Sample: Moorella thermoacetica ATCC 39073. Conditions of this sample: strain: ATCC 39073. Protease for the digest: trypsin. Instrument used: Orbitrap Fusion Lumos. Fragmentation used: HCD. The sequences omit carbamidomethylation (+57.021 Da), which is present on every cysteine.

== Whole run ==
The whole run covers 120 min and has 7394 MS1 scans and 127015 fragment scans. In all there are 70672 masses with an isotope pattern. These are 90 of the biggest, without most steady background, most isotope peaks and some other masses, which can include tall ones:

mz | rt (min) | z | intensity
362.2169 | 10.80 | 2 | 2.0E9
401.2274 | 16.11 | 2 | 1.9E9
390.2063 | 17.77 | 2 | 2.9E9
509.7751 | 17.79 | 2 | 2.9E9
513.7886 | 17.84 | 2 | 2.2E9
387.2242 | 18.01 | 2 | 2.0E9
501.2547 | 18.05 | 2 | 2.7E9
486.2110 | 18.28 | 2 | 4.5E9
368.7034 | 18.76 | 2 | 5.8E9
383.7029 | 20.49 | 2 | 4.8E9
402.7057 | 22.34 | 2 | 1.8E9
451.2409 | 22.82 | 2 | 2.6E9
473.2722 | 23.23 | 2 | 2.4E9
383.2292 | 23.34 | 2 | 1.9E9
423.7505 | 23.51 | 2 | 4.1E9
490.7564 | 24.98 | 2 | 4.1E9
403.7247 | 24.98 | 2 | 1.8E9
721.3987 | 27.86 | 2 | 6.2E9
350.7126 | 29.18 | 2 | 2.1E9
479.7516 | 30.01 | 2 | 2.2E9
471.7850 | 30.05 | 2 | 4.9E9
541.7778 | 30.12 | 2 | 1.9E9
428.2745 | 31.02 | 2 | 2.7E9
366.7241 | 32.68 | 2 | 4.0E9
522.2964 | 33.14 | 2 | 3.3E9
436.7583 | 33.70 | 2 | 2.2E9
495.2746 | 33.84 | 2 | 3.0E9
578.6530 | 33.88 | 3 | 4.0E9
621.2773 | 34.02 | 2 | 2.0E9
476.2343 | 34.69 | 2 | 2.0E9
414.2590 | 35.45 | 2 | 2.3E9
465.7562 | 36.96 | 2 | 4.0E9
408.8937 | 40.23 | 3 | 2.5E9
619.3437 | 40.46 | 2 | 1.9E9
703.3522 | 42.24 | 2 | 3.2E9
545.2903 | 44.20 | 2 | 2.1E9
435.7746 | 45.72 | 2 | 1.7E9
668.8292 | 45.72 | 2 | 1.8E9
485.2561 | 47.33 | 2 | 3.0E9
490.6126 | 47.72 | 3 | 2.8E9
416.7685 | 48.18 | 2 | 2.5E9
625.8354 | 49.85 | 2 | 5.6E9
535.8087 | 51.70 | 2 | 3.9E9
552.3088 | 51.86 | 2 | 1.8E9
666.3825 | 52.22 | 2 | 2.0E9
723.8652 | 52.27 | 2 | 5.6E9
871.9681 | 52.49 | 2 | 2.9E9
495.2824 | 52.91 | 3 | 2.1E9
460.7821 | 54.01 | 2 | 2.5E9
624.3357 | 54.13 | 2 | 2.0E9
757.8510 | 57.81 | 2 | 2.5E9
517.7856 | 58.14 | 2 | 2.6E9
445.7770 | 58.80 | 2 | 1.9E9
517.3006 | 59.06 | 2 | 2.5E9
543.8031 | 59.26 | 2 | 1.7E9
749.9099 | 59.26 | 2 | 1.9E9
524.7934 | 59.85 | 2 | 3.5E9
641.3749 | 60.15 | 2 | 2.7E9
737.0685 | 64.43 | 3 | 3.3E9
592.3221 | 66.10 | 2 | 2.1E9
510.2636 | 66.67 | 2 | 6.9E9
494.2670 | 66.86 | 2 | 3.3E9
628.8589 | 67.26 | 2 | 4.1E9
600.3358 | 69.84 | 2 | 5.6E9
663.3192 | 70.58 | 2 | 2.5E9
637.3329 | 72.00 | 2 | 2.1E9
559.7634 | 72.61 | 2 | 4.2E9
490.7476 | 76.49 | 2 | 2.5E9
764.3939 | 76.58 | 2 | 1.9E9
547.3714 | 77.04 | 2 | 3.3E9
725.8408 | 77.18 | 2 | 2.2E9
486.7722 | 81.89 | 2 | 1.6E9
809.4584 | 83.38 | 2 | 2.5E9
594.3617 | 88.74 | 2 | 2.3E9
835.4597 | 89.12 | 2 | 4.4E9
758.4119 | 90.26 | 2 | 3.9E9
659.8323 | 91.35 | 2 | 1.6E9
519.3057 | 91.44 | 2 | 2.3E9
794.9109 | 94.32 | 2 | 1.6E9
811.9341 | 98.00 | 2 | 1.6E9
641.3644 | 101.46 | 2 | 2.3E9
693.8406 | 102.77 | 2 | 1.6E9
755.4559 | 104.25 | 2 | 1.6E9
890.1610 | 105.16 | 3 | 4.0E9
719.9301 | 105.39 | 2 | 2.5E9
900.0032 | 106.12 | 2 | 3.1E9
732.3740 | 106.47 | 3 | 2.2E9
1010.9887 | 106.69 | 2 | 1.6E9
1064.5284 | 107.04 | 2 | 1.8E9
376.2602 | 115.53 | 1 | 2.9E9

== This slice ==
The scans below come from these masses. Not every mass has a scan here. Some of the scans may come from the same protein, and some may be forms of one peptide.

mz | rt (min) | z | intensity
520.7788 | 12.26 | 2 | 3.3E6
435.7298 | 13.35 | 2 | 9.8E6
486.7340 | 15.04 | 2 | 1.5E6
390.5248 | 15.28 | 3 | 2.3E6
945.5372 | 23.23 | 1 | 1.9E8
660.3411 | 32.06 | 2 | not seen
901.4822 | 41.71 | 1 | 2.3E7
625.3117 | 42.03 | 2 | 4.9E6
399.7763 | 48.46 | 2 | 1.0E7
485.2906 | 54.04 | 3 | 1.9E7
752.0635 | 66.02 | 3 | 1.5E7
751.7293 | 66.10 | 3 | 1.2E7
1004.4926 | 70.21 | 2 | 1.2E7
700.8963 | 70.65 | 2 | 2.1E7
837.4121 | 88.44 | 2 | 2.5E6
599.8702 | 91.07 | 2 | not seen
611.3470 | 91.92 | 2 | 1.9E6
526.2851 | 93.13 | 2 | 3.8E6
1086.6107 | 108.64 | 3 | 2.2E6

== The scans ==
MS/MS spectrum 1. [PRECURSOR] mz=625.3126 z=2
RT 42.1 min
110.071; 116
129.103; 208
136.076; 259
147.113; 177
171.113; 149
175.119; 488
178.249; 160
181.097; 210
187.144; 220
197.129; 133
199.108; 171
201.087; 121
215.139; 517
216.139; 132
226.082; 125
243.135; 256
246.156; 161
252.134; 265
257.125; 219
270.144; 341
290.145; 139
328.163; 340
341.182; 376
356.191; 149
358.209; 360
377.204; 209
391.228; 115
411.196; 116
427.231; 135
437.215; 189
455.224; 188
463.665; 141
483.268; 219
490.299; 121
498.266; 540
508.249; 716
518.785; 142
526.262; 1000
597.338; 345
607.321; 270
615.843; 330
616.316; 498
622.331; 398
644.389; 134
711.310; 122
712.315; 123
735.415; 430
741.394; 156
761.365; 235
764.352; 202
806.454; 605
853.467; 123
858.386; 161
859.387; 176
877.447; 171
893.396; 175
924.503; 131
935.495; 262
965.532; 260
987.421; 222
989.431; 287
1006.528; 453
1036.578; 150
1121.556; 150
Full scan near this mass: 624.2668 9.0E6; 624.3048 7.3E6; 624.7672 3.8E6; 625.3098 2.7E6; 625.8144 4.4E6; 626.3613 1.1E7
Match: QDAEALNYVAR
Estimated confidence: high, 99%
Also possible: none
Protein: 2-hydroxyglutaryl-CoA dehydratase, D-component (Moth_1006, Q2RJR8)
Fragment matches:
110.071; 116 n/a
129.103; 208 n/a
136.076; 259 imm Y
147.113; 177 n/a
171.113; 149 n/a
175.119; 488 y1+
178.249; 160 n/a
181.097; 210 n/a
187.144; 220 n/a
197.129; 133 n/a
199.108; 171 n/a
201.087; 121 n/a
215.139; 517 n/a
216.139; 132 n/a
226.082; 125 b2-H2O+
243.135; 256 n/a
246.156; 161 y2+
252.134; 265 n/a
257.125; 219 n/a
270.144; 341 n/a
290.145; 139 n/a
328.163; 340 n/a
341.182; 376 n/a
356.191; 149 n/a
358.209; 360 n/a
377.204; 209 n/a
391.228; 115 n/a
411.196; 116 n/a
427.231; 135 n/a
437.215; 189 n/a
455.224; 188 n/a
463.665; 141 n/a
483.268; 219 n/a
490.299; 121 n/a
498.266; 540 n/a
508.249; 716 n/a
518.785; 142 n/a
526.262; 1000 n/a
597.338; 345 n/a
607.321; 270 n/a
615.843; 330 n/a
616.316; 498 n/a
622.331; 398 y5+
644.389; 134 n/a
711.310; 122 n/a
712.315; 123 n/a
735.415; 430 y6+
741.394; 156 n/a
761.365; 235 n/a
764.352; 202 n/a
806.454; 605 y7+
853.467; 123 n/a
858.386; 161 n/a
859.387; 176 n/a
877.447; 171 n/a
893.396; 175 n/a
924.503; 131 n/a
935.495; 262 y8+
965.532; 260 n/a
987.421; 222 n/a
989.431; 287 n/a
1006.528; 453 y9+
1036.578; 150 n/a
1121.556; 150 y10+

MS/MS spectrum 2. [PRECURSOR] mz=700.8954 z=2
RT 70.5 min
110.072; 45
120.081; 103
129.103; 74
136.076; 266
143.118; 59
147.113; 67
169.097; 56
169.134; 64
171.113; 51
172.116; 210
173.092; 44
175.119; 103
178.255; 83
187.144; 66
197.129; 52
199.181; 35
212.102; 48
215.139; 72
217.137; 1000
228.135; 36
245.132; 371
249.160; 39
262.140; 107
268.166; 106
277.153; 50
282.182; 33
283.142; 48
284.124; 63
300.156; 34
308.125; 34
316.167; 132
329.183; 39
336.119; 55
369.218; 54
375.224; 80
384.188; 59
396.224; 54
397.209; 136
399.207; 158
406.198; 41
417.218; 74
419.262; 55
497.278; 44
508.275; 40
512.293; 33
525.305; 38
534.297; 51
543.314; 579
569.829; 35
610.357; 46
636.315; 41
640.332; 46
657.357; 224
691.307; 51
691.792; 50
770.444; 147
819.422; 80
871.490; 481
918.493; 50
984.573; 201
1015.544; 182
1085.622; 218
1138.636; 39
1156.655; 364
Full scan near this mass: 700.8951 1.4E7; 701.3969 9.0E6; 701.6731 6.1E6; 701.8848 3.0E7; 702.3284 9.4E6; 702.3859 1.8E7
Match: MIATITLNPAIDK
Estimated confidence: high, 99%
Also possible: none
Protein: Tagatose-6-phosphate kinase (Moth_0012, Q2RMI7)
Fragment matches:
110.072; 45 n/a
120.081; 103 n/a
129.103; 74 y1-H2O+
136.076; 266 n/a
143.118; 59 n/a
147.113; 67 y1+
169.097; 56 int PA
169.134; 64 n/a
171.113; 51 n/a
172.116; 210 n/a
173.092; 44 int AT
175.119; 103 n/a
178.255; 83 n/a
187.144; 66 int TI-CO
197.129; 52 int TI-H2O
199.181; 35 n/a
212.102; 48 int NP
215.139; 72 int TI
217.137; 1000 a2+
228.135; 36 int LN
245.132; 371 b2+
249.160; 39 n/a
262.140; 107 y2+
268.166; 106 n/a
277.153; 50 n/a
282.182; 33 int PAI
283.142; 48 int NPA
284.124; 63 n/a
300.156; 34 int AID
308.125; 34 n/a
316.167; 132 b3+
329.183; 39 y6++
336.119; 55 n/a
369.218; 54 n/a
375.224; 80 y3+
384.188; 59 n/a
396.224; 54 int LNPA
397.209; 136 int PAID
399.207; 158 b4-H2O+
406.198; 41 n/a
417.218; 74 b4+
419.262; 55 n/a
497.278; 44 n/a
508.275; 40 n/a
512.293; 33 b5-H2O+
525.305; 38 y5-H2O+
534.297; 51 n/a
543.314; 579 y5+
569.829; 35 y11-H2O++
610.357; 46 n/a
636.315; 41 n/a
640.332; 46 y6-NH3+
657.357; 224 y6+
691.307; 51 n/a
691.792; 50 n/a
770.444; 147 y7+
819.422; 80 n/a
871.490; 481 y8+
918.493; 50 n/a
984.573; 201 y9+
1015.544; 182 n/a
1085.622; 218 y10+
1138.636; 39 n/a
1156.655; 364 y11+

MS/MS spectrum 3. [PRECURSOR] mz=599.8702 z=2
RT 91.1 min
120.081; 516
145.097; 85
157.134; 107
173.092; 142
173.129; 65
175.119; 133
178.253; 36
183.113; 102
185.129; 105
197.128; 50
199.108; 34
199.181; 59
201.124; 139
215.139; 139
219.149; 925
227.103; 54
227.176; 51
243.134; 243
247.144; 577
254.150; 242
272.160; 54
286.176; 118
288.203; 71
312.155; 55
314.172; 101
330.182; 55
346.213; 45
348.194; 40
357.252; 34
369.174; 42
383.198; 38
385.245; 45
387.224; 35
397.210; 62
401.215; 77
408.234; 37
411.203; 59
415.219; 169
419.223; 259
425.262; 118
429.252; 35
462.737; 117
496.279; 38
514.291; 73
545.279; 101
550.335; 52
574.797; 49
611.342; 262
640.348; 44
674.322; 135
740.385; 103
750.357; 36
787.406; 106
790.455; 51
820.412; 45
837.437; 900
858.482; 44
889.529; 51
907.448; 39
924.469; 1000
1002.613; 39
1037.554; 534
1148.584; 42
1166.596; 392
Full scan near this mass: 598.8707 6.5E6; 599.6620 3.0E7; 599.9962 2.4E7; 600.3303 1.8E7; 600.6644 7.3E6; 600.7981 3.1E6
Match: VPLVQLVFQR
Estimated confidence: fairly high, 90%
Also possible: none
Protein: Probable lipid II flippase MurJ (murJ, Q2RLY8)
Fragment matches:
120.081; 516 imm F
145.097; 85 n/a
157.134; 107 n/a
173.092; 142 n/a
173.129; 65 n/a
175.119; 133 y1+
178.253; 36 n/a
183.113; 102 n/a
185.129; 105 n/a
197.128; 50 b2+
199.108; 34 n/a
199.181; 59 n/a
201.124; 139 n/a
215.139; 139 n/a
219.149; 925 n/a
227.103; 54 n/a
227.176; 51 n/a
243.134; 243 n/a
247.144; 577 n/a
254.150; 242 n/a
272.160; 54 n/a
286.176; 118 n/a
288.203; 71 n/a
312.155; 55 n/a
314.172; 101 n/a
330.182; 55 n/a
346.213; 45 n/a
348.194; 40 n/a
357.252; 34 n/a
369.174; 42 n/a
383.198; 38 n/a
385.245; 45 n/a
387.224; 35 y6-NH3++
397.210; 62 n/a
401.215; 77 n/a
408.234; 37 n/a
411.203; 59 n/a
415.219; 169 n/a
419.223; 259 n/a
425.262; 118 n/a
429.252; 35 n/a
462.737; 117 n/a
496.279; 38 n/a
514.291; 73 n/a
545.279; 101 n/a
550.335; 52 y9++
574.797; 49 n/a
611.342; 262 n/a
640.348; 44 n/a
674.322; 135 n/a
740.385; 103 n/a
750.357; 36 n/a
787.406; 106 n/a
790.455; 51 y6+
820.412; 45 n/a
837.437; 900 n/a
858.482; 44 n/a
889.529; 51 y7+
907.448; 39 n/a
924.469; 1000 n/a
1002.613; 39 y8+
1037.554; 534 n/a
1148.584; 42 n/a
1166.596; 392 n/a
Looks chimeric with: VFVTALEISPEWHIR (3+, m/z 599.66): 247.14 b2+; 288.20 y2+; 346.21 b3+; 425.26 y3+; 611.34 y4+; 740.39 y5+; 837.44 y6+; 924.47 y7+; 1037.55 y8+; 1166.60 y9+

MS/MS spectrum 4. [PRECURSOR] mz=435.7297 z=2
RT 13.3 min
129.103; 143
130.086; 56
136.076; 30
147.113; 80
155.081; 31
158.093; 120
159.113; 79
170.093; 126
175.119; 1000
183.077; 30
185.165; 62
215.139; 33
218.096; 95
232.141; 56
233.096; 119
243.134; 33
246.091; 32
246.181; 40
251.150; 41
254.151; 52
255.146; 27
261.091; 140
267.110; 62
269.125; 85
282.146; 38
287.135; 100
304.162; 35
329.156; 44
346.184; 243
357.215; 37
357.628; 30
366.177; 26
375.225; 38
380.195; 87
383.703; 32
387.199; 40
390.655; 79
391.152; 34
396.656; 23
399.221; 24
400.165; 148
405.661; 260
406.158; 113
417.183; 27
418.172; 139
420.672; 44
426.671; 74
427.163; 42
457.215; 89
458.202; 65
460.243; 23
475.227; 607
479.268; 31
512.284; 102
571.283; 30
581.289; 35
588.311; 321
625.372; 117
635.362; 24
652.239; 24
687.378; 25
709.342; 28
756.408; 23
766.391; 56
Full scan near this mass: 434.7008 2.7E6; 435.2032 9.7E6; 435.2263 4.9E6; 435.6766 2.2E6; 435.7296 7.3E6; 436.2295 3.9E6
Match: NMLHEVK
Estimated confidence: fairly high, 90%
Also possible: none
Protein: Tagatose-6-phosphate kinase (Moth_0012, Q2RMI7)
Fragment matches:
129.103; 143 y1-H2O+
130.086; 56 y1-NH3+
136.076; 30 n/a
147.113; 80 y1+
155.081; 31 n/a
158.093; 120 n/a
159.113; 79 n/a
170.093; 126 n/a
175.119; 1000 n/a
183.077; 30 n/a
185.165; 62 n/a
215.139; 33 n/a
218.096; 95 a2+
232.141; 56 n/a
233.096; 119 n/a
243.134; 33 n/a
246.091; 32 b2+
246.181; 40 y2+
251.150; 41 n/a
254.151; 52 n/a
255.146; 27 n/a
261.091; 140 n/a
267.110; 62 n/a
269.125; 85 n/a
282.146; 38 n/a
287.135; 100 n/a
304.162; 35 n/a
329.156; 44 n/a
346.184; 243 n/a
357.215; 37 y3-H2O+
357.628; 30 n/a
366.177; 26 n/a
375.225; 38 y3+
380.195; 87 n/a
383.703; 32 n/a
387.199; 40 n/a
390.655; 79 n/a
391.152; 34 n/a
396.656; 23 n/a
399.221; 24 n/a
400.165; 148 n/a
405.661; 260 n/a
406.158; 113 n/a
417.183; 27 n/a
418.172; 139 n/a
420.672; 44 n/a
426.671; 74 n/a
427.163; 42 n/a
457.215; 89 n/a
458.202; 65 n/a
460.243; 23 n/a
475.227; 607 n/a
479.268; 31 n/a
512.284; 102 y4+
571.283; 30 n/a
581.289; 35 n/a
588.311; 321 n/a
625.372; 117 y5+
635.362; 24 n/a
652.239; 24 n/a
687.378; 25 n/a
709.342; 28 n/a
756.408; 23 y6+
766.391; 56 n/a

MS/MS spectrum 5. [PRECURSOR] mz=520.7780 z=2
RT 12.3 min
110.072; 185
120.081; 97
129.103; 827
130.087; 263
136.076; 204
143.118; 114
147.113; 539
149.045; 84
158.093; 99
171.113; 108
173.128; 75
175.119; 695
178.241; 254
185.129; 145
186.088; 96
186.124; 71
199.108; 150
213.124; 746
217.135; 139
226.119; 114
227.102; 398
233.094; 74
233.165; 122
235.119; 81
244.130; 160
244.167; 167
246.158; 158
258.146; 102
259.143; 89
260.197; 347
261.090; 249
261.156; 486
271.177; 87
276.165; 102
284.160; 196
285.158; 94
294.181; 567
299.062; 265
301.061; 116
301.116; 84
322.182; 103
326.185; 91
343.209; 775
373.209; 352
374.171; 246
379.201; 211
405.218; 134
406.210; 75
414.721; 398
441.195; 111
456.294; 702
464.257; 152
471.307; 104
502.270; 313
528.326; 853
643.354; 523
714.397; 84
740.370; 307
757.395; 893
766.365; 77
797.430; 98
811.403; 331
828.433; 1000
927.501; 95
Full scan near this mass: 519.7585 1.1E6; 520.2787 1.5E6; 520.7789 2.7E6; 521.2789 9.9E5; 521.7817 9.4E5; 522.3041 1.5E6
Match: [+42.0106]-AVANDGKPAR
Estimated confidence: high, 99%
Also possible: none
Protein: Probable lipid II flippase MurJ (murJ, Q2RLY8)
Fragment matches:
110.072; 185 n/a
120.081; 97 n/a
129.103; 827 n/a
130.087; 263 n/a
136.076; 204 n/a
143.118; 114 int VA-CO
147.113; 539 n/a
149.045; 84 n/a
158.093; 99 y1-NH3+
171.113; 108 int VA
173.128; 75 n/a
175.119; 695 y1+
178.241; 254 n/a
185.129; 145 a2+
186.088; 96 int AN
186.124; 71 int GK
199.108; 150 n/a
213.124; 746 b2+
217.135; 139 n/a
226.119; 114 n/a
227.102; 398 n/a
233.094; 74 n/a
233.165; 122 n/a
235.119; 81 n/a
244.130; 160 n/a
244.167; 167 n/a
246.158; 158 y2+
258.146; 102 n/a
259.143; 89 n/a
260.197; 347 n/a
261.090; 249 n/a
261.156; 486 n/a
271.177; 87 n/a
276.165; 102 n/a
284.160; 196 b3+
285.158; 94 int VAN
294.181; 567 n/a
299.062; 265 n/a
301.061; 116 n/a
301.116; 84 int AND
322.182; 103 y6++
326.185; 91 y3-NH3+
343.209; 775 y3+
373.209; 352 n/a
374.171; 246 n/a
379.201; 211 y7++
405.218; 134 n/a
406.210; 75 y8-NH3++
414.721; 398 y8++
441.195; 111 n/a
456.294; 702 n/a
464.257; 152 y9++
471.307; 104 y4+
502.270; 313 n/a
528.326; 853 y5+
643.354; 523 y6+
714.397; 84 n/a
740.370; 307 y7-NH3+
757.395; 893 y7+
766.365; 77 n/a
797.430; 98 n/a
811.403; 331 y8-NH3+
828.433; 1000 y8+
927.501; 95 y9+

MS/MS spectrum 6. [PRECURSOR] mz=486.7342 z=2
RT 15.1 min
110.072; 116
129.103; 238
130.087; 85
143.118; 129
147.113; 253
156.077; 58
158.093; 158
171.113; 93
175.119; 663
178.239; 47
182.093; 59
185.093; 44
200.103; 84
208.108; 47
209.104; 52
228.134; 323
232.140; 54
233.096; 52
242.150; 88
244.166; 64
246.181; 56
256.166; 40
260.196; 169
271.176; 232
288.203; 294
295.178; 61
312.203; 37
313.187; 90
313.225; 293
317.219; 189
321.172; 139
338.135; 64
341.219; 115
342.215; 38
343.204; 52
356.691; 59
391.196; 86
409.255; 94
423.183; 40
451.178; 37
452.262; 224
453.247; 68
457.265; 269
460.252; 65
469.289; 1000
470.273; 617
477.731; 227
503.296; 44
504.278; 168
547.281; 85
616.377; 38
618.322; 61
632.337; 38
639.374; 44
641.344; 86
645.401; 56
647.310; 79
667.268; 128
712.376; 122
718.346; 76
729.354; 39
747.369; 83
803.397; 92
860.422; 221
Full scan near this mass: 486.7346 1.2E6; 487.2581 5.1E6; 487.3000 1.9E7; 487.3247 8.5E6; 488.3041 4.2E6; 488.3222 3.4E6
Match: EMAHLTDR
Estimated confidence: high, 99%
Also possible: none
Protein: Probable lipid II flippase MurJ (murJ, Q2RLY8)
Fragment matches:
110.072; 116 imm H
129.103; 238 n/a
130.087; 85 n/a
143.118; 129 n/a
147.113; 253 n/a
156.077; 58 n/a
158.093; 158 y1-NH3+
171.113; 93 n/a
175.119; 663 y1+
178.239; 47 n/a
182.093; 59 n/a
185.093; 44 n/a
200.103; 84 n/a
208.108; 47 n/a
209.104; 52 n/a
228.134; 323 n/a
232.140; 54 n/a
233.096; 52 a2+
242.150; 88 n/a
244.166; 64 n/a
246.181; 56 n/a
256.166; 40 n/a
260.196; 169 n/a
271.176; 232 n/a
288.203; 294 n/a
295.178; 61 n/a
312.203; 37 n/a
313.187; 90 n/a
313.225; 293 n/a
317.219; 189 n/a
321.172; 139 y5++
338.135; 64 n/a
341.219; 115 n/a
342.215; 38 n/a
343.204; 52 n/a
356.691; 59 y6++
391.196; 86 y3+
409.255; 94 n/a
423.183; 40 n/a
451.178; 37 b4-H2O+
452.262; 224 n/a
453.247; 68 n/a
457.265; 269 n/a
460.252; 65 n/a
469.289; 1000 n/a
470.273; 617 n/a
477.731; 227 parent-H2O++
503.296; 44 n/a
504.278; 168 y4+
547.281; 85 n/a
616.377; 38 n/a
618.322; 61 n/a
632.337; 38 n/a
639.374; 44 n/a
641.344; 86 y5+
645.401; 56 n/a
647.310; 79 n/a
667.268; 128 n/a
712.376; 122 y6+
718.346; 76 n/a
729.354; 39 n/a
747.369; 83 n/a
803.397; 92 n/a
860.422; 221 n/a
Looks chimeric with: QPEASGDIR (2+, m/z 486.74): 288.20 y2+; 460.25 y4+; 547.28 y5+; 618.32 y6+; 747.37 y7+

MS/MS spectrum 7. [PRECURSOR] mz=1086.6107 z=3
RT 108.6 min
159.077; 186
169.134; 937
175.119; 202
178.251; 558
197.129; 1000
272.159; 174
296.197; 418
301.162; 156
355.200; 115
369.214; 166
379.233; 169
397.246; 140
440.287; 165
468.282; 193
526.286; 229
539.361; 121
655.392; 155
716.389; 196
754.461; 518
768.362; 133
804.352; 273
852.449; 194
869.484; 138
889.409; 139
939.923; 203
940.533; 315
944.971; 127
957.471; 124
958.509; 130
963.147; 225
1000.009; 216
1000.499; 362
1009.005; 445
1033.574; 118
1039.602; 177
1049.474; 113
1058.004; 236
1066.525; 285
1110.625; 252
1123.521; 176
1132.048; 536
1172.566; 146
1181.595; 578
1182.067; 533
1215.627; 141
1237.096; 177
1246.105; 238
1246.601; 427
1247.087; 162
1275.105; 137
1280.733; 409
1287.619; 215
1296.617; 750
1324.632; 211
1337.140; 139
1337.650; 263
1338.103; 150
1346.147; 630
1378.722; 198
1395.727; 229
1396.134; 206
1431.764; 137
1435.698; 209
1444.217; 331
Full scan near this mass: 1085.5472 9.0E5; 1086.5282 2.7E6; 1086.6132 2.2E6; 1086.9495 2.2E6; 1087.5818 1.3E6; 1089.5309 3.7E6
Match: no reliable match

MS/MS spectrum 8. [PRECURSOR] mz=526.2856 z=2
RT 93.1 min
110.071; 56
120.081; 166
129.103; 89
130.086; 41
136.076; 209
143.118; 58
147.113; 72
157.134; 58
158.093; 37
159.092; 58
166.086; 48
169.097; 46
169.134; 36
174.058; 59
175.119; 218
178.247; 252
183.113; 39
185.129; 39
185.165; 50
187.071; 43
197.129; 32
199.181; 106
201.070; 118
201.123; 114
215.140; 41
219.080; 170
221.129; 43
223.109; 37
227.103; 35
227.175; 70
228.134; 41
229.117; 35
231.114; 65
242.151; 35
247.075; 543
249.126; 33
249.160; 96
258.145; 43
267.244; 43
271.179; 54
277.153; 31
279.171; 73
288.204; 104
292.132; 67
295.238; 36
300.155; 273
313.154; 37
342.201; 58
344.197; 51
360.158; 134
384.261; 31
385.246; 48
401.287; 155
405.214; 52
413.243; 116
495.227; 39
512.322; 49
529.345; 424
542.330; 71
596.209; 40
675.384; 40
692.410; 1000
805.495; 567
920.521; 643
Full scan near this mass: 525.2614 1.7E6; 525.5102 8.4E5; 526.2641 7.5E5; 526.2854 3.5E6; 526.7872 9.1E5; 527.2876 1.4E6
Match: MDIYQLLR
Estimated confidence: high, 99%
Also possible: none
Protein: 2-hydroxyglutaryl-CoA dehydratase, D-component (Moth_1006, Q2RJR8)
Fragment matches:
110.071; 56 n/a
120.081; 166 n/a
129.103; 89 n/a
130.086; 41 n/a
136.076; 209 imm Y
143.118; 58 n/a
147.113; 72 n/a
157.134; 58 n/a
158.093; 37 y1-NH3+
159.092; 58 n/a
166.086; 48 n/a
169.097; 46 n/a
169.134; 36 n/a
174.058; 59 n/a
175.119; 218 y1+
178.247; 252 n/a
183.113; 39 n/a
185.129; 39 n/a
185.165; 50 n/a
187.071; 43 n/a
197.129; 32 n/a
199.181; 106 int LL-CO
201.070; 118 n/a
201.123; 114 int DI-CO
215.140; 41 n/a
219.080; 170 a2+
221.129; 43 n/a
223.109; 37 n/a
227.103; 35 n/a
227.175; 70 int LL
228.134; 41 n/a
229.117; 35 int DI
231.114; 65 n/a
242.151; 35 int QL
247.075; 543 b2+
249.126; 33 n/a
249.160; 96 int IY-CO
258.145; 43 n/a
267.244; 43 n/a
271.179; 54 y2-NH3+
277.153; 31 int IY
279.171; 73 n/a
288.204; 104 y2+
292.132; 67 int YQ
295.238; 36 n/a
300.155; 273 n/a
313.154; 37 n/a
342.201; 58 n/a
344.197; 51 n/a
360.158; 134 b3+
384.261; 31 y3-NH3+
385.246; 48 n/a
401.287; 155 y3+
405.214; 52 int IYQ
413.243; 116 n/a
495.227; 39 n/a
512.322; 49 y4-NH3+
529.345; 424 y4+
542.330; 71 n/a
596.209; 40 n/a
675.384; 40 y5-NH3+
692.410; 1000 y5+
805.495; 567 y6+
920.521; 643 y7+

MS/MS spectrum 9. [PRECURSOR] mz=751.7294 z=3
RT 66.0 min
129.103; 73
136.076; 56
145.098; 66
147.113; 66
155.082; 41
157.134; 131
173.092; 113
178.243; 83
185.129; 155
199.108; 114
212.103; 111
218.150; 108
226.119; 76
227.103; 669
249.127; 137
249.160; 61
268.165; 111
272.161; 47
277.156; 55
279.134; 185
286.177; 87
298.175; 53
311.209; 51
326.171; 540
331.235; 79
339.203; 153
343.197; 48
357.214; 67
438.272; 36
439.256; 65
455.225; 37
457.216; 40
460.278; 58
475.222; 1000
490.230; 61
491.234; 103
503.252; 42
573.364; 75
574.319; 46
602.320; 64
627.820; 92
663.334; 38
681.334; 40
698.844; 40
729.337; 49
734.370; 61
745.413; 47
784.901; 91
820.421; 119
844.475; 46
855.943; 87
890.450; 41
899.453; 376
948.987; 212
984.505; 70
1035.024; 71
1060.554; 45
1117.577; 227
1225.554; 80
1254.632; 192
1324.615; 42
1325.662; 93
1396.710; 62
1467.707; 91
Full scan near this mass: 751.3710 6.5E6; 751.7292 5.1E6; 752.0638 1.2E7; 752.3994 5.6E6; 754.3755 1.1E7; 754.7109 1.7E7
Match: LATAVSAATAAAHGSEVGDIELAK
Estimated confidence: high, 99%
Also possible: none
Protein: Tagatose-6-phosphate kinase (Moth_0012, Q2RMI7)
Fragment matches:
129.103; 73 y1-H2O+
136.076; 56 n/a
145.098; 66 int AT-CO
147.113; 66 y1+
155.082; 41 int AT-H2O
157.134; 131 a2+
173.092; 113 int AT
178.243; 83 n/a
185.129; 155 b2+
199.108; 114 n/a
212.103; 111 n/a
218.150; 108 y2+
226.119; 76 n/a
227.103; 669 n/a
249.127; 137 n/a
249.160; 61 n/a
268.165; 111 b3-H2O+
272.161; 47 int TAV
277.156; 55 n/a
279.134; 185 n/a
286.177; 87 b3+
298.175; 53 n/a
311.209; 51 n/a
326.171; 540 n/a
331.235; 79 y3+
339.203; 153 b4-H2O+
343.197; 48 int ATAV
357.214; 67 b4+
438.272; 36 b5-H2O+
439.256; 65 n/a
455.225; 37 n/a
457.216; 40 n/a
460.278; 58 y4+
475.222; 1000 n/a
490.230; 61 n/a
491.234; 103 n/a
503.252; 42 n/a
573.364; 75 y5+
574.319; 46 n/a
602.320; 64 n/a
627.820; 92 y12++
663.334; 38 y13++
681.334; 40 n/a
698.844; 40 n/a
729.337; 49 n/a
734.370; 61 y15++
745.413; 47 y7+
784.901; 91 y16++
820.421; 119 y17++
844.475; 46 y8+
855.943; 87 y18++
890.450; 41 y19-H2O++
899.453; 376 y19++
948.987; 212 y20++
984.505; 70 y21++
1035.024; 71 y22++
1060.554; 45 y10+
1117.577; 227 y11+
1225.554; 80 n/a
1254.632; 192 y12+
1324.615; 42 n/a
1325.662; 93 y13+
1396.710; 62 y14+
1467.707; 91 n/a

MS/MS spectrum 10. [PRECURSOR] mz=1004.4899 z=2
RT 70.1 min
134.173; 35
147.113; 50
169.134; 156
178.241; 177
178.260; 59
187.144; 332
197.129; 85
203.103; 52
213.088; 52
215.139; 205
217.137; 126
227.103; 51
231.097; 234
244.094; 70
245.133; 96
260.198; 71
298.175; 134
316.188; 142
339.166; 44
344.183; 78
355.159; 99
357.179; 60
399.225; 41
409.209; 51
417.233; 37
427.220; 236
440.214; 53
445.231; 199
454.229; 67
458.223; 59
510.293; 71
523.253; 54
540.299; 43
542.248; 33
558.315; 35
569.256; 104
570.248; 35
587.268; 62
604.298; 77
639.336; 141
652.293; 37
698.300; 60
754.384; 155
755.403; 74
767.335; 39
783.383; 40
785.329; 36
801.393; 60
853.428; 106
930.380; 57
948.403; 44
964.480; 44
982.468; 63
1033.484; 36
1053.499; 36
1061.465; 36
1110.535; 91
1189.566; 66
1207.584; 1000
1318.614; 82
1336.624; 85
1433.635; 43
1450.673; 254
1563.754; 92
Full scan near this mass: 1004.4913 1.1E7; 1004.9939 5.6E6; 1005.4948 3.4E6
Match: TITEINEPGAEVDESYLK
Estimated confidence: high, 99%
Also possible: none
Protein: Tagatose-6-phosphate kinase (Moth_0012, Q2RMI7)
Fragment matches:
134.173; 35 n/a
147.113; 50 y1+
169.134; 156 n/a
178.241; 177 n/a
178.260; 59 n/a
187.144; 332 a2+
197.129; 85 b2-H2O+
203.103; 52 int TE-CO
213.088; 52 int TE-H2O
215.139; 205 b2+
217.137; 126 n/a
227.103; 51 int EP
231.097; 234 int TE
244.094; 70 int NE
245.133; 96 n/a
260.198; 71 y2+
298.175; 134 b3-H2O+
316.188; 142 b3+
339.166; 44 int EIN-H2O
344.183; 78 int ITE
355.159; 99 int EPGA
357.179; 60 int EIN
399.225; 41 n/a
409.209; 51 n/a
417.233; 37 a4+
427.220; 236 b4-H2O+
440.214; 53 n/a
445.231; 199 b4+
454.229; 67 int INEP
458.223; 59 int TEIN
510.293; 71 y4+
523.253; 54 n/a
540.299; 43 b5-H2O+
542.248; 33 n/a
558.315; 35 b5+
569.256; 104 int PGAEVD
570.248; 35 n/a
587.268; 62 n/a
604.298; 77 y11++
639.336; 141 y5+
652.293; 37 n/a
698.300; 60 n/a
754.384; 155 n/a
755.403; 74 n/a
767.335; 39 n/a
783.383; 40 b7-H2O+
785.329; 36 n/a
801.393; 60 b7+
853.428; 106 y7+
930.380; 57 n/a
948.403; 44 n/a
964.480; 44 n/a
982.468; 63 y8+
1033.484; 36 n/a
1053.499; 36 y9+
1061.465; 36 n/a
1110.535; 91 y10+
1189.566; 66 y11-H2O+
1207.584; 1000 y11+
1318.614; 82 y12-H2O+
1336.624; 85 y12+
1433.635; 43 y13-NH3+
1450.673; 254 y13+
1563.754; 92 y14+

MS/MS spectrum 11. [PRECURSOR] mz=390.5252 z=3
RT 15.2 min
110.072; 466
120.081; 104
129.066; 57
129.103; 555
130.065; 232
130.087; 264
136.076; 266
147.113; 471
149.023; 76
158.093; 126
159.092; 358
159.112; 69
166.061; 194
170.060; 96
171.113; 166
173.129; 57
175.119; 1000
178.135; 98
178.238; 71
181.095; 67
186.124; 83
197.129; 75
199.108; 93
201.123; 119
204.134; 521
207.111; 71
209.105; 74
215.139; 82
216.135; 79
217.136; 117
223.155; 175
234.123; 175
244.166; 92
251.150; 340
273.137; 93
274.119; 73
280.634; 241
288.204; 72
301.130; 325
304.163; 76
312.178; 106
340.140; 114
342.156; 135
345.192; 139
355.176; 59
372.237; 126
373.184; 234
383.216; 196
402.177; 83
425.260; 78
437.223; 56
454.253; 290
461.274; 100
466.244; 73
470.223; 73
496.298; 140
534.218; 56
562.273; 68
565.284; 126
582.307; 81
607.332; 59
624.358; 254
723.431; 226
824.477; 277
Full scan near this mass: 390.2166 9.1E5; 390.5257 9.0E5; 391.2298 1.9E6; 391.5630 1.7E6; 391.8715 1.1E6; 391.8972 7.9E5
Match: HYTWQAAHR
Estimated confidence: high, 99%
Also possible: none
Protein: 2-hydroxyglutaryl-CoA dehydratase, D-component (Moth_1006, Q2RJR8)
Fragment matches:
110.072; 466 imm H
120.081; 104 n/a
129.066; 57 n/a
129.103; 555 n/a
130.065; 232 n/a
130.087; 264 n/a
136.076; 266 imm Y
147.113; 471 n/a
149.023; 76 n/a
158.093; 126 y1-NH3+
159.092; 358 imm W
159.112; 69 n/a
166.061; 194 n/a
170.060; 96 n/a
171.113; 166 n/a
173.129; 57 n/a
175.119; 1000 y1+
178.135; 98 n/a
178.238; 71 n/a
181.095; 67 n/a
186.124; 83 n/a
197.129; 75 n/a
199.108; 93 n/a
201.123; 119 n/a
204.134; 521 n/a
207.111; 71 n/a
209.105; 74 n/a
215.139; 82 n/a
216.135; 79 n/a
217.136; 117 n/a
223.155; 175 n/a
234.123; 175 n/a
244.166; 92 n/a
251.150; 340 n/a
273.137; 93 a2+
274.119; 73 n/a
280.634; 241 n/a
288.204; 72 n/a
301.130; 325 b2+
304.163; 76 n/a
312.178; 106 y2+
340.140; 114 n/a
342.156; 135 n/a
345.192; 139 n/a
355.176; 59 n/a
372.237; 126 n/a
373.184; 234 n/a
383.216; 196 y3+
402.177; 83 b3+
425.260; 78 n/a
437.223; 56 y4-NH3+
454.253; 290 y4+
461.274; 100 n/a
466.244; 73 n/a
470.223; 73 n/a
496.298; 140 n/a
534.218; 56 n/a
562.273; 68 n/a
565.284; 126 y5-NH3+
582.307; 81 y5+
607.332; 59 n/a
624.358; 254 n/a
723.431; 226 n/a
824.477; 277 n/a
Looks chimeric with: LHPTVQAHLR (3+, m/z 391.23): 251.15 b2+; 288.20 y2+; 425.26 y3+; 496.30 y4+; 624.36 y5+; 723.43 y6+; 824.48 y7+

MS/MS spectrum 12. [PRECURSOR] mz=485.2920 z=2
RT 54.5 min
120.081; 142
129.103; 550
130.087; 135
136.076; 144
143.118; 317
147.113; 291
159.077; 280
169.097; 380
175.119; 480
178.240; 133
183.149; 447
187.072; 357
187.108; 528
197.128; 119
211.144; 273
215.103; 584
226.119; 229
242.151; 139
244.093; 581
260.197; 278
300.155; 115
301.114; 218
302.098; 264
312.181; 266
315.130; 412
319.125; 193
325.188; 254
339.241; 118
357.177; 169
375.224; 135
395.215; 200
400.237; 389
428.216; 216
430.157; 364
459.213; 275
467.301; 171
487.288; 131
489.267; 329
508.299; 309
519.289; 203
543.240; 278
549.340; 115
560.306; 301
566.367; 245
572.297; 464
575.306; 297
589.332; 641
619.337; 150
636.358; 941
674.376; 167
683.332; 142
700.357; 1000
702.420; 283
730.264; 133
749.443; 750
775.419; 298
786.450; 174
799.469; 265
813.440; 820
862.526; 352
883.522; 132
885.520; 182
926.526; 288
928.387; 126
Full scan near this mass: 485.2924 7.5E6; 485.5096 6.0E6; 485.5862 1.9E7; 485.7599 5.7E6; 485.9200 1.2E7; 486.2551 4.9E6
Match: GLPLAETLR
Estimated confidence: medium, 75%
Also possible: none
Protein: Tagatose-6-phosphate kinase (Moth_0012, Q2RMI7), if the peptide is right
Fragment matches:
120.081; 142 n/a
129.103; 550 n/a
130.087; 135 n/a
136.076; 144 n/a
143.118; 317 a2+
147.113; 291 n/a
159.077; 280 n/a
169.097; 380 n/a
175.119; 480 y1+
178.240; 133 n/a
183.149; 447 n/a
187.072; 357 n/a
187.108; 528 n/a
197.128; 119 n/a
211.144; 273 n/a
215.103; 584 n/a
226.119; 229 n/a
242.151; 139 n/a
244.093; 581 n/a
260.197; 278 n/a
300.155; 115 n/a
301.114; 218 n/a
302.098; 264 n/a
312.181; 266 n/a
315.130; 412 n/a
319.125; 193 n/a
325.188; 254 n/a
339.241; 118 n/a
357.177; 169 n/a
375.224; 135 n/a
395.215; 200 n/a
400.237; 389 y7++
428.216; 216 n/a
430.157; 364 n/a
459.213; 275 n/a
467.301; 171 n/a
487.288; 131 n/a
489.267; 329 n/a
508.299; 309 n/a
519.289; 203 n/a
543.240; 278 n/a
549.340; 115 n/a
560.306; 301 n/a
566.367; 245 n/a
572.297; 464 n/a
575.306; 297 n/a
589.332; 641 y5+
619.337; 150 n/a
636.358; 941 n/a
674.376; 167 n/a
683.332; 142 n/a
700.357; 1000 n/a
702.420; 283 y6+
730.264; 133 n/a
749.443; 750 n/a
775.419; 298 n/a
786.450; 174 n/a
799.469; 265 y7+
813.440; 820 n/a
862.526; 352 n/a
883.522; 132 n/a
885.520; 182 n/a
926.526; 288 n/a
928.387; 126 n/a
Looks chimeric with: KLPQVLTVAEVEK (3+, m/z 485.29): 147.11 y1+; 339.24 b3+; 375.22 y3+; 467.30 b4+; 566.37 b5+; 575.31 y5+; 674.38 y6+; 775.42 y7+

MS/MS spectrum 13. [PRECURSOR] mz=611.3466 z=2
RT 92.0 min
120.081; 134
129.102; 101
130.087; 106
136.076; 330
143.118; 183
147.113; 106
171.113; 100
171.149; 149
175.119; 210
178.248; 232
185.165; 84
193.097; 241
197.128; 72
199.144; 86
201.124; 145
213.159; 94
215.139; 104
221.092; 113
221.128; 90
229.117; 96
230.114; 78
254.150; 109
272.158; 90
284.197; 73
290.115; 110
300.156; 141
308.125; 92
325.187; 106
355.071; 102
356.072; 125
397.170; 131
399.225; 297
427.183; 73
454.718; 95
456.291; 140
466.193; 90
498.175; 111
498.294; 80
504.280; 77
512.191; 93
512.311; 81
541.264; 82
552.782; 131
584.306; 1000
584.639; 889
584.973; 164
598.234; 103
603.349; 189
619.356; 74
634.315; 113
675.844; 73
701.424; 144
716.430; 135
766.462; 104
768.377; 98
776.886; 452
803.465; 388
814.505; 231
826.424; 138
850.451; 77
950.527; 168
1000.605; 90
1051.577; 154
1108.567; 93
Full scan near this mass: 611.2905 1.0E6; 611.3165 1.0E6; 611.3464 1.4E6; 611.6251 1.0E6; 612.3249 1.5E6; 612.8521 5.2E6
Match: GITFSLVESLR
Estimated confidence: high, 99%
Also possible: none
Protein: 2-hydroxyglutaryl-CoA dehydratase, D-component (Moth_1006, Q2RJR8)
Fragment matches:
120.081; 134 imm F
129.102; 101 n/a
130.087; 106 n/a
136.076; 330 n/a
143.118; 183 a2+
147.113; 106 n/a
171.113; 100 b2+
171.149; 149 n/a
175.119; 210 y1+
178.248; 232 n/a
185.165; 84 n/a
193.097; 241 n/a
197.128; 72 n/a
199.144; 86 n/a
201.124; 145 n/a
213.159; 94 n/a
215.139; 104 n/a
221.092; 113 n/a
221.128; 90 n/a
229.117; 96 n/a
230.114; 78 n/a
254.150; 109 b3-H2O+
272.158; 90 b3+
284.197; 73 n/a
290.115; 110 n/a
300.156; 141 n/a
308.125; 92 n/a
325.187; 106 n/a
355.071; 102 n/a
356.072; 125 n/a
397.170; 131 n/a
399.225; 297 n/a
427.183; 73 n/a
454.718; 95 n/a
456.291; 140 n/a
466.193; 90 n/a
498.175; 111 n/a
498.294; 80 n/a
504.280; 77 y4+
512.191; 93 n/a
512.311; 81 n/a
541.264; 82 n/a
552.782; 131 n/a
584.306; 1000 n/a
584.639; 889 n/a
584.973; 164 n/a
598.234; 103 n/a
603.349; 189 y5+
619.356; 74 b6+
634.315; 113 n/a
675.844; 73 n/a
701.424; 144 n/a
716.430; 135 y6+
766.462; 104 n/a
768.377; 98 n/a
776.886; 452 n/a
803.465; 388 y7+
814.505; 231 n/a
826.424; 138 n/a
850.451; 77 n/a
950.527; 168 y8+
1000.605; 90 n/a
1051.577; 154 y9+
1108.567; 93 n/a
Looks chimeric with: GYSVLEVIAAAK (2+, m/z 610.85): 147.11 y1+; 221.09 b2+; 308.13 b3+; 701.42 y7+; 814.51 y8+; 1000.61 y10+

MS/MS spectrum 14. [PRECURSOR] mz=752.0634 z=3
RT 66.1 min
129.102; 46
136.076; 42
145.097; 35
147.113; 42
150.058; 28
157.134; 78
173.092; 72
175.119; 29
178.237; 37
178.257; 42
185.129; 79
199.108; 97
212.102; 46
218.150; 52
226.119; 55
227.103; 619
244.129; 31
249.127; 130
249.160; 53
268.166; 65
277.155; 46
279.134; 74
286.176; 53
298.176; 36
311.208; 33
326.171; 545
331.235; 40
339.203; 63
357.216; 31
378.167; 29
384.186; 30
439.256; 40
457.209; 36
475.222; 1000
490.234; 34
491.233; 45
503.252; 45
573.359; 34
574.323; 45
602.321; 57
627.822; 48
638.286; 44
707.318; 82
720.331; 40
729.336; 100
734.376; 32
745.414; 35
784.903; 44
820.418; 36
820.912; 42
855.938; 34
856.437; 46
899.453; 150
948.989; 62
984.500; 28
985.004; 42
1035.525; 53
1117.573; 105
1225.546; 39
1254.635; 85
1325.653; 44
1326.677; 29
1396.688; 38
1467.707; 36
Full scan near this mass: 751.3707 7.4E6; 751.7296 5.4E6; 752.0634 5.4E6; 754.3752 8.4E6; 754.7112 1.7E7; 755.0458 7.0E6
Match: LATAVSAATAAAHGSEVGDIELAK picked at isotope +1
Estimated confidence: high, 99%
Also possible: none
Protein: Tagatose-6-phosphate kinase (Moth_0012, Q2RMI7)
Fragment matches:
129.102; 46 y1-H2O+
136.076; 42 n/a
145.097; 35 n/a
147.113; 42 y1+
150.058; 28 n/a
157.134; 78 a2+
173.092; 72 n/a
175.119; 29 n/a
178.237; 37 n/a
178.257; 42 n/a
185.129; 79 b2+
199.108; 97 n/a
212.102; 46 n/a
218.150; 52 y2+
226.119; 55 int ATA-H2O
227.103; 619 n/a
244.129; 31 int ATA
249.127; 130 n/a
249.160; 53 n/a
268.166; 65 b3-H2O+
277.155; 46 n/a
279.134; 74 n/a
286.176; 53 b3+
298.176; 36 n/a
311.208; 33 n/a
326.171; 545 n/a
331.235; 40 y3+
339.203; 63 b4-H2O+
357.216; 31 b4+
378.167; 29 n/a
384.186; 30 n/a
439.256; 40 n/a
457.209; 36 n/a
475.222; 1000 n/a
490.234; 34 n/a
491.233; 45 n/a
503.252; 45 n/a
573.359; 34 y5+
574.323; 45 n/a
602.321; 57 n/a
627.822; 48 y12++
638.286; 44 n/a
707.318; 82 n/a
720.331; 40 n/a
729.336; 100 n/a
734.376; 32 y15++
745.414; 35 y7+
784.903; 44 y16++
820.418; 36 y17++
820.912; 42 n/a
855.938; 34 y18++
856.437; 46 y18++ iso1
899.453; 150 y19++
948.989; 62 y20++
984.500; 28 y21++
985.004; 42 y21++ iso1
1035.525; 53 n/a
1117.573; 105 y11+
1225.546; 39 n/a
1254.635; 85 y12+
1325.653; 44 n/a
1326.677; 29 n/a
1396.688; 38 n/a
1467.707; 36 n/a

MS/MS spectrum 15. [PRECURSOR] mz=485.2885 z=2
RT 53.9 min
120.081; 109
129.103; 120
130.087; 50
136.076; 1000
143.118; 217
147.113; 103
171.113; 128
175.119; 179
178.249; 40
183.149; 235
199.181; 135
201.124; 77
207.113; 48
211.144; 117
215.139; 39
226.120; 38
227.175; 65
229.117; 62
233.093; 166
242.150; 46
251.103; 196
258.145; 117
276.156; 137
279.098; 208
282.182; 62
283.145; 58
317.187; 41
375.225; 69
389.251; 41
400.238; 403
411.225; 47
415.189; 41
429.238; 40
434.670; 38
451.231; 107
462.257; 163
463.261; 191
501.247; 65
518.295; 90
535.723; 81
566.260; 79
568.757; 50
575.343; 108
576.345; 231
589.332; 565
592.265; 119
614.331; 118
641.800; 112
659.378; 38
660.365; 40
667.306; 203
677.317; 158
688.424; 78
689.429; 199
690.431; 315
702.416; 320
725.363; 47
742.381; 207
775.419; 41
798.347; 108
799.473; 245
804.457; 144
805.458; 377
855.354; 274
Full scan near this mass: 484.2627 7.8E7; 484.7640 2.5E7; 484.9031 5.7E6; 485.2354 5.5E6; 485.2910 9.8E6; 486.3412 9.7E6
Match: GLPLAETLR
Estimated confidence: fairly high, 95%
Also possible: none
Protein: Tagatose-6-phosphate kinase (Moth_0012, Q2RMI7)
Fragment matches:
120.081; 109 n/a
129.103; 120 n/a
130.087; 50 n/a
136.076; 1000 n/a
143.118; 217 a2+
147.113; 103 n/a
171.113; 128 b2+
175.119; 179 y1+
178.249; 40 n/a
183.149; 235 n/a
199.181; 135 n/a
201.124; 77 n/a
207.113; 48 n/a
211.144; 117 n/a
215.139; 39 n/a
226.120; 38 n/a
227.175; 65 n/a
229.117; 62 n/a
233.093; 166 n/a
242.150; 46 n/a
251.103; 196 n/a
258.145; 117 n/a
276.156; 137 n/a
279.098; 208 n/a
282.182; 62 int PLA
283.145; 58 n/a
317.187; 41 n/a
375.225; 69 n/a
389.251; 41 y3+
400.238; 403 y7++
411.225; 47 int PLAE
415.189; 41 n/a
429.238; 40 n/a
434.670; 38 n/a
451.231; 107 n/a
462.257; 163 n/a
463.261; 191 n/a
501.247; 65 n/a
518.295; 90 y4+
535.723; 81 n/a
566.260; 79 n/a
568.757; 50 n/a
575.343; 108 n/a
576.345; 231 n/a
589.332; 565 y5+
592.265; 119 n/a
614.331; 118 n/a
641.800; 112 n/a
659.378; 38 n/a
660.365; 40 n/a
667.306; 203 n/a
677.317; 158 n/a
688.424; 78 n/a
689.429; 199 n/a
690.431; 315 n/a
702.416; 320 y6+
725.363; 47 n/a
742.381; 207 n/a
775.419; 41 n/a
798.347; 108 n/a
799.473; 245 y7+
804.457; 144 n/a
805.458; 377 n/a
855.354; 274 n/a
Looks chimeric with: YDILSVEK (2+, m/z 483.76): 147.11 y1+; 276.16 y2+; 279.10 b2+; 375.23 y3+; 462.26 y4+; 575.34 y5+; 688.42 y6+

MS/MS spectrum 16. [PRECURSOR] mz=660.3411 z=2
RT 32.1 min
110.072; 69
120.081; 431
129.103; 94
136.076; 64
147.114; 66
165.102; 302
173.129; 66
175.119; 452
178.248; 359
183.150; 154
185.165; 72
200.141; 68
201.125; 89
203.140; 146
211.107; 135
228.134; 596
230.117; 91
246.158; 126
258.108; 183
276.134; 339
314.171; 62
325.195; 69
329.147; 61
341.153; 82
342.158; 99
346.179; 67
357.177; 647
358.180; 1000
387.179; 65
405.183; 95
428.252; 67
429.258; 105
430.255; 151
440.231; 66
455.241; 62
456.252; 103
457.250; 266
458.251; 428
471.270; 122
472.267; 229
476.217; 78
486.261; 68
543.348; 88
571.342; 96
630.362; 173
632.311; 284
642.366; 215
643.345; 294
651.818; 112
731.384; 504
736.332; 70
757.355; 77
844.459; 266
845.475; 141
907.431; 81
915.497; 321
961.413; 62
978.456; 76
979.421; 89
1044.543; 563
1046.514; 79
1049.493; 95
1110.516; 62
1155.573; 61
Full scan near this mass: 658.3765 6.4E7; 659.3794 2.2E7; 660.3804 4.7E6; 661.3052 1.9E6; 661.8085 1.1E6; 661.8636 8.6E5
Match: FQEAIVNSNAAR
Estimated confidence: high, 99%
Also possible: none
Protein: 2-hydroxyglutaryl-CoA dehydratase, D-component (Moth_1006, Q2RJR8)
Fragment matches:
110.072; 69 n/a
120.081; 431 imm F
129.103; 94 n/a
136.076; 64 n/a
147.114; 66 n/a
165.102; 302 n/a
173.129; 66 n/a
175.119; 452 y1+
178.248; 359 n/a
183.150; 154 n/a
185.165; 72 n/a
200.141; 68 n/a
201.125; 89 n/a
203.140; 146 n/a
211.107; 135 n/a
228.134; 596 n/a
230.117; 91 n/a
246.158; 126 y2+
258.108; 183 n/a
276.134; 339 b2+
314.171; 62 int EAI
325.195; 69 n/a
329.147; 61 int QEA
341.153; 82 n/a
342.158; 99 n/a
346.179; 67 n/a
357.177; 647 n/a
358.180; 1000 n/a
387.179; 65 n/a
405.183; 95 b3+
428.252; 67 n/a
429.258; 105 n/a
430.255; 151 n/a
440.231; 66 n/a
455.241; 62 n/a
456.252; 103 n/a
457.250; 266 n/a
458.251; 428 y9++
471.270; 122 n/a
472.267; 229 n/a
476.217; 78 b4+
486.261; 68 n/a
543.348; 88 n/a
571.342; 96 n/a
630.362; 173 n/a
632.311; 284 y6+
642.366; 215 n/a
643.345; 294 n/a
651.818; 112 parent-NH3++
731.384; 504 y7+
736.332; 70 n/a
757.355; 77 n/a
844.459; 266 y8+
845.475; 141 n/a
907.431; 81 n/a
915.497; 321 y9+
961.413; 62 n/a
978.456; 76 n/a
979.421; 89 n/a
1044.543; 563 y10+
1046.514; 79 n/a
1049.493; 95 n/a
1110.516; 62 n/a
1155.573; 61 y11-NH3+

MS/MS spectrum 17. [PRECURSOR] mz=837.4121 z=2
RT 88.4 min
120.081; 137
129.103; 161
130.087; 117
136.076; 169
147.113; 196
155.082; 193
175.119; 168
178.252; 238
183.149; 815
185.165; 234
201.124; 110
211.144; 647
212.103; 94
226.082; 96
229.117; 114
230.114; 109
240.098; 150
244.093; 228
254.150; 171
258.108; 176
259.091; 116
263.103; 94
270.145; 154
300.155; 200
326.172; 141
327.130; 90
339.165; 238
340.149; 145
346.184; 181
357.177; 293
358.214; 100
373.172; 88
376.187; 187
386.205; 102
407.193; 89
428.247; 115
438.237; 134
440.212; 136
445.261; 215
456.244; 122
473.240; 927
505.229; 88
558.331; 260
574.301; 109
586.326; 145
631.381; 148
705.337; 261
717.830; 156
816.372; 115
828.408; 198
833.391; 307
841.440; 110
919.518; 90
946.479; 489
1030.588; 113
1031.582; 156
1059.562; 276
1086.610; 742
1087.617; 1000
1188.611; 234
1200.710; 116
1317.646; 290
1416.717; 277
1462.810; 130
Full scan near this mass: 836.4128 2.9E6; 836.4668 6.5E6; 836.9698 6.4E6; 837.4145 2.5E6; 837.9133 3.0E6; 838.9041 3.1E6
Match: QEVEELLQMEVGGGR
Estimated confidence: high, 99%
Also possible: none
Protein: Tagatose-6-phosphate kinase (Moth_0012, Q2RMI7)
Fragment matches:
120.081; 137 n/a
129.103; 161 n/a
130.087; 117 n/a
136.076; 169 n/a
147.113; 196 n/a
155.082; 193 n/a
175.119; 168 y1+
178.252; 238 n/a
183.149; 815 n/a
185.165; 234 n/a
201.124; 110 n/a
211.144; 647 n/a
212.103; 94 n/a
226.082; 96 n/a
229.117; 114 n/a
230.114; 109 a2+
240.098; 150 b2-H2O+
244.093; 228 n/a
254.150; 171 n/a
258.108; 176 b2+
259.091; 116 n/a
263.103; 94 n/a
270.145; 154 n/a
300.155; 200 n/a
326.172; 141 n/a
327.130; 90 n/a
339.165; 238 b3-H2O+
340.149; 145 b3-NH3+
346.184; 181 y4+
357.177; 293 b3+
358.214; 100 n/a
373.172; 88 n/a
376.187; 187 n/a
386.205; 102 n/a
407.193; 89 n/a
428.247; 115 n/a
438.237; 134 n/a
440.212; 136 n/a
445.261; 215 n/a
456.244; 122 n/a
473.240; 927 n/a
505.229; 88 n/a
558.331; 260 n/a
574.301; 109 y6+
586.326; 145 n/a
631.381; 148 n/a
705.337; 261 y7+
717.830; 156 n/a
816.372; 115 y8-NH3+
828.408; 198 parent-H2O++
833.391; 307 y8+
841.440; 110 b7+
919.518; 90 n/a
946.479; 489 y9+
1030.588; 113 n/a
1031.582; 156 n/a
1059.562; 276 y10+
1086.610; 742 n/a
1087.617; 1000 n/a
1188.611; 234 y11+
1200.710; 116 n/a
1317.646; 290 y12+
1416.717; 277 y13+
1462.810; 130 n/a

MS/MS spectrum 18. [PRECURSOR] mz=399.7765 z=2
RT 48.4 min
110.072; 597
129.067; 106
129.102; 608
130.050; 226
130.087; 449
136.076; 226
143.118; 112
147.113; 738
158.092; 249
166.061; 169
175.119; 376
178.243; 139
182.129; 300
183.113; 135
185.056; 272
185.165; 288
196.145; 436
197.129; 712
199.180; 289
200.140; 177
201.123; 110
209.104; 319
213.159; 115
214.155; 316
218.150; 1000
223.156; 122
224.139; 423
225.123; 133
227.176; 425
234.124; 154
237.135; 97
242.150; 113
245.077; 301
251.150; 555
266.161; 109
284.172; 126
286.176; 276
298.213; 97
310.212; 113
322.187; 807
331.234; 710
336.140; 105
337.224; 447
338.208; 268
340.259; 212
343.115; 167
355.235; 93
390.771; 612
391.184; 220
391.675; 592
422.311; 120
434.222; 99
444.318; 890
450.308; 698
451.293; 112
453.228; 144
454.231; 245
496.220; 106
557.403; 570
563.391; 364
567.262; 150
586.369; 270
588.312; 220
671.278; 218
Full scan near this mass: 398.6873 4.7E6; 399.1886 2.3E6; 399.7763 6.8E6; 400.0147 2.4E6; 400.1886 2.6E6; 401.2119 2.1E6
Match: QLILLAK
Estimated confidence: high, 99%
Also possible: none
Protein: Tagatose-6-phosphate kinase (Moth_0012, Q2RMI7)
Fragment matches:
110.072; 597 n/a
129.067; 106 n/a
129.102; 608 y1-H2O+
130.050; 226 n/a
130.087; 449 y1-NH3+
136.076; 226 n/a
143.118; 112 n/a
147.113; 738 y1+
158.092; 249 n/a
166.061; 169 n/a
175.119; 376 n/a
178.243; 139 n/a
182.129; 300 n/a
183.113; 135 n/a
185.056; 272 n/a
185.165; 288 n/a
196.145; 436 n/a
197.129; 712 n/a
199.180; 289 int LI-CO
200.140; 177 y2-H2O+
201.123; 110 y2-NH3+
209.104; 319 n/a
213.159; 115 n/a
214.155; 316 a2+
218.150; 1000 y2+
223.156; 122 n/a
224.139; 423 b2-H2O+
225.123; 133 b2-NH3+
227.176; 425 int LI
234.124; 154 n/a
237.135; 97 n/a
242.150; 113 b2+
245.077; 301 n/a
251.150; 555 n/a
266.161; 109 n/a
284.172; 126 n/a
286.176; 276 n/a
298.213; 97 int LLA
310.212; 113 n/a
322.187; 807 n/a
331.234; 710 y3+
336.140; 105 n/a
337.224; 447 b3-H2O+
338.208; 268 b3-NH3+
340.259; 212 int LIL
343.115; 167 n/a
355.235; 93 b3+
390.771; 612 parent-H2O++
391.184; 220 n/a
391.675; 592 n/a
422.311; 120 n/a
434.222; 99 n/a
444.318; 890 y4+
450.308; 698 b4-H2O+
451.293; 112 b4-NH3+
453.228; 144 n/a
454.231; 245 n/a
496.220; 106 n/a
557.403; 570 y5+
563.391; 364 b5-H2O+
567.262; 150 n/a
586.369; 270 n/a
588.312; 220 n/a
671.278; 218 n/a

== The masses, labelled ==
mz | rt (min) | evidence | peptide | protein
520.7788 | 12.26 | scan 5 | [+42.0106]-AVANDGKPAR | murJ
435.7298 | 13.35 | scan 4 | NMLHEVK | Tagatose-6-phosphate kinase (Q2RMI7)
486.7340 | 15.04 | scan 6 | EMAHLTDR | murJ
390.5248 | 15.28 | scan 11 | HYTWQAAHR | 2-hydroxyglutaryl-CoA dehydratase, D-component (Q2RJR8)
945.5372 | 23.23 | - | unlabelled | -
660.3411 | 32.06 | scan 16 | FQEAIVNSNAAR | 2-hydroxyglutaryl-CoA dehydratase, D-component (Q2RJR8)
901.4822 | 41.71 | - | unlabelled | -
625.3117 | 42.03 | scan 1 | QDAEALNYVAR | 2-hydroxyglutaryl-CoA dehydratase, D-component (Q2RJR8)
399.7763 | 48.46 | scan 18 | QLILLAK | Tagatose-6-phosphate kinase (Q2RMI7)
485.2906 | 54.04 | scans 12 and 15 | GLPLAETLR | Tagatose-6-phosphate kinase (Q2RMI7)
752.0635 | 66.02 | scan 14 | LATAVSAATAAAHGSEVGDIELAK picked at isotope +1 | Tagatose-6-phosphate kinase (Q2RMI7)
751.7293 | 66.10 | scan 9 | LATAVSAATAAAHGSEVGDIELAK | Tagatose-6-phosphate kinase (Q2RMI7)
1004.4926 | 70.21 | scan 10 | TITEINEPGAEVDESYLK | Tagatose-6-phosphate kinase (Q2RMI7)
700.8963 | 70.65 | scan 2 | MIATITLNPAIDK | Tagatose-6-phosphate kinase (Q2RMI7)
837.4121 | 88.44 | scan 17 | QEVEELLQMEVGGGR | Tagatose-6-phosphate kinase (Q2RMI7)
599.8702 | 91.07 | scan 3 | VPLVQLVFQR | murJ
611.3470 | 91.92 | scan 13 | GITFSLVESLR | 2-hydroxyglutaryl-CoA dehydratase, D-component (Q2RJR8)
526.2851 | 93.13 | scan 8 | MDIYQLLR | 2-hydroxyglutaryl-CoA dehydratase, D-component (Q2RJR8)
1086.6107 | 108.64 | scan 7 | unlabelled | -

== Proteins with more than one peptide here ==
- Scans 1, 8, 11, 13 and 16: 5 peptides of 2-hydroxyglutaryl-CoA dehydratase, D-component (Moth_1006, Q2RJR8). These scans cover residues 1-8, 39-47, 173-183, 187-197 and 205-216 of its 421 residues.
- Scans 2, 4, 9, 10, 14, 15, 17 and 18: 7 peptides of Tagatose-6-phosphate kinase (Moth_0012, Q2RMI7). These scans cover residues 1-13, 100-117, 150-156, 187-201 and 265-304 of its 308 residues. Scan 12 may belong here too.
- Scans 3, 5 and 6: 3 peptides of Probable lipid II flippase MurJ (murJ, Q2RLY8). These scans cover residues 2-11, 315-322 and 343-352 of its 533 residues.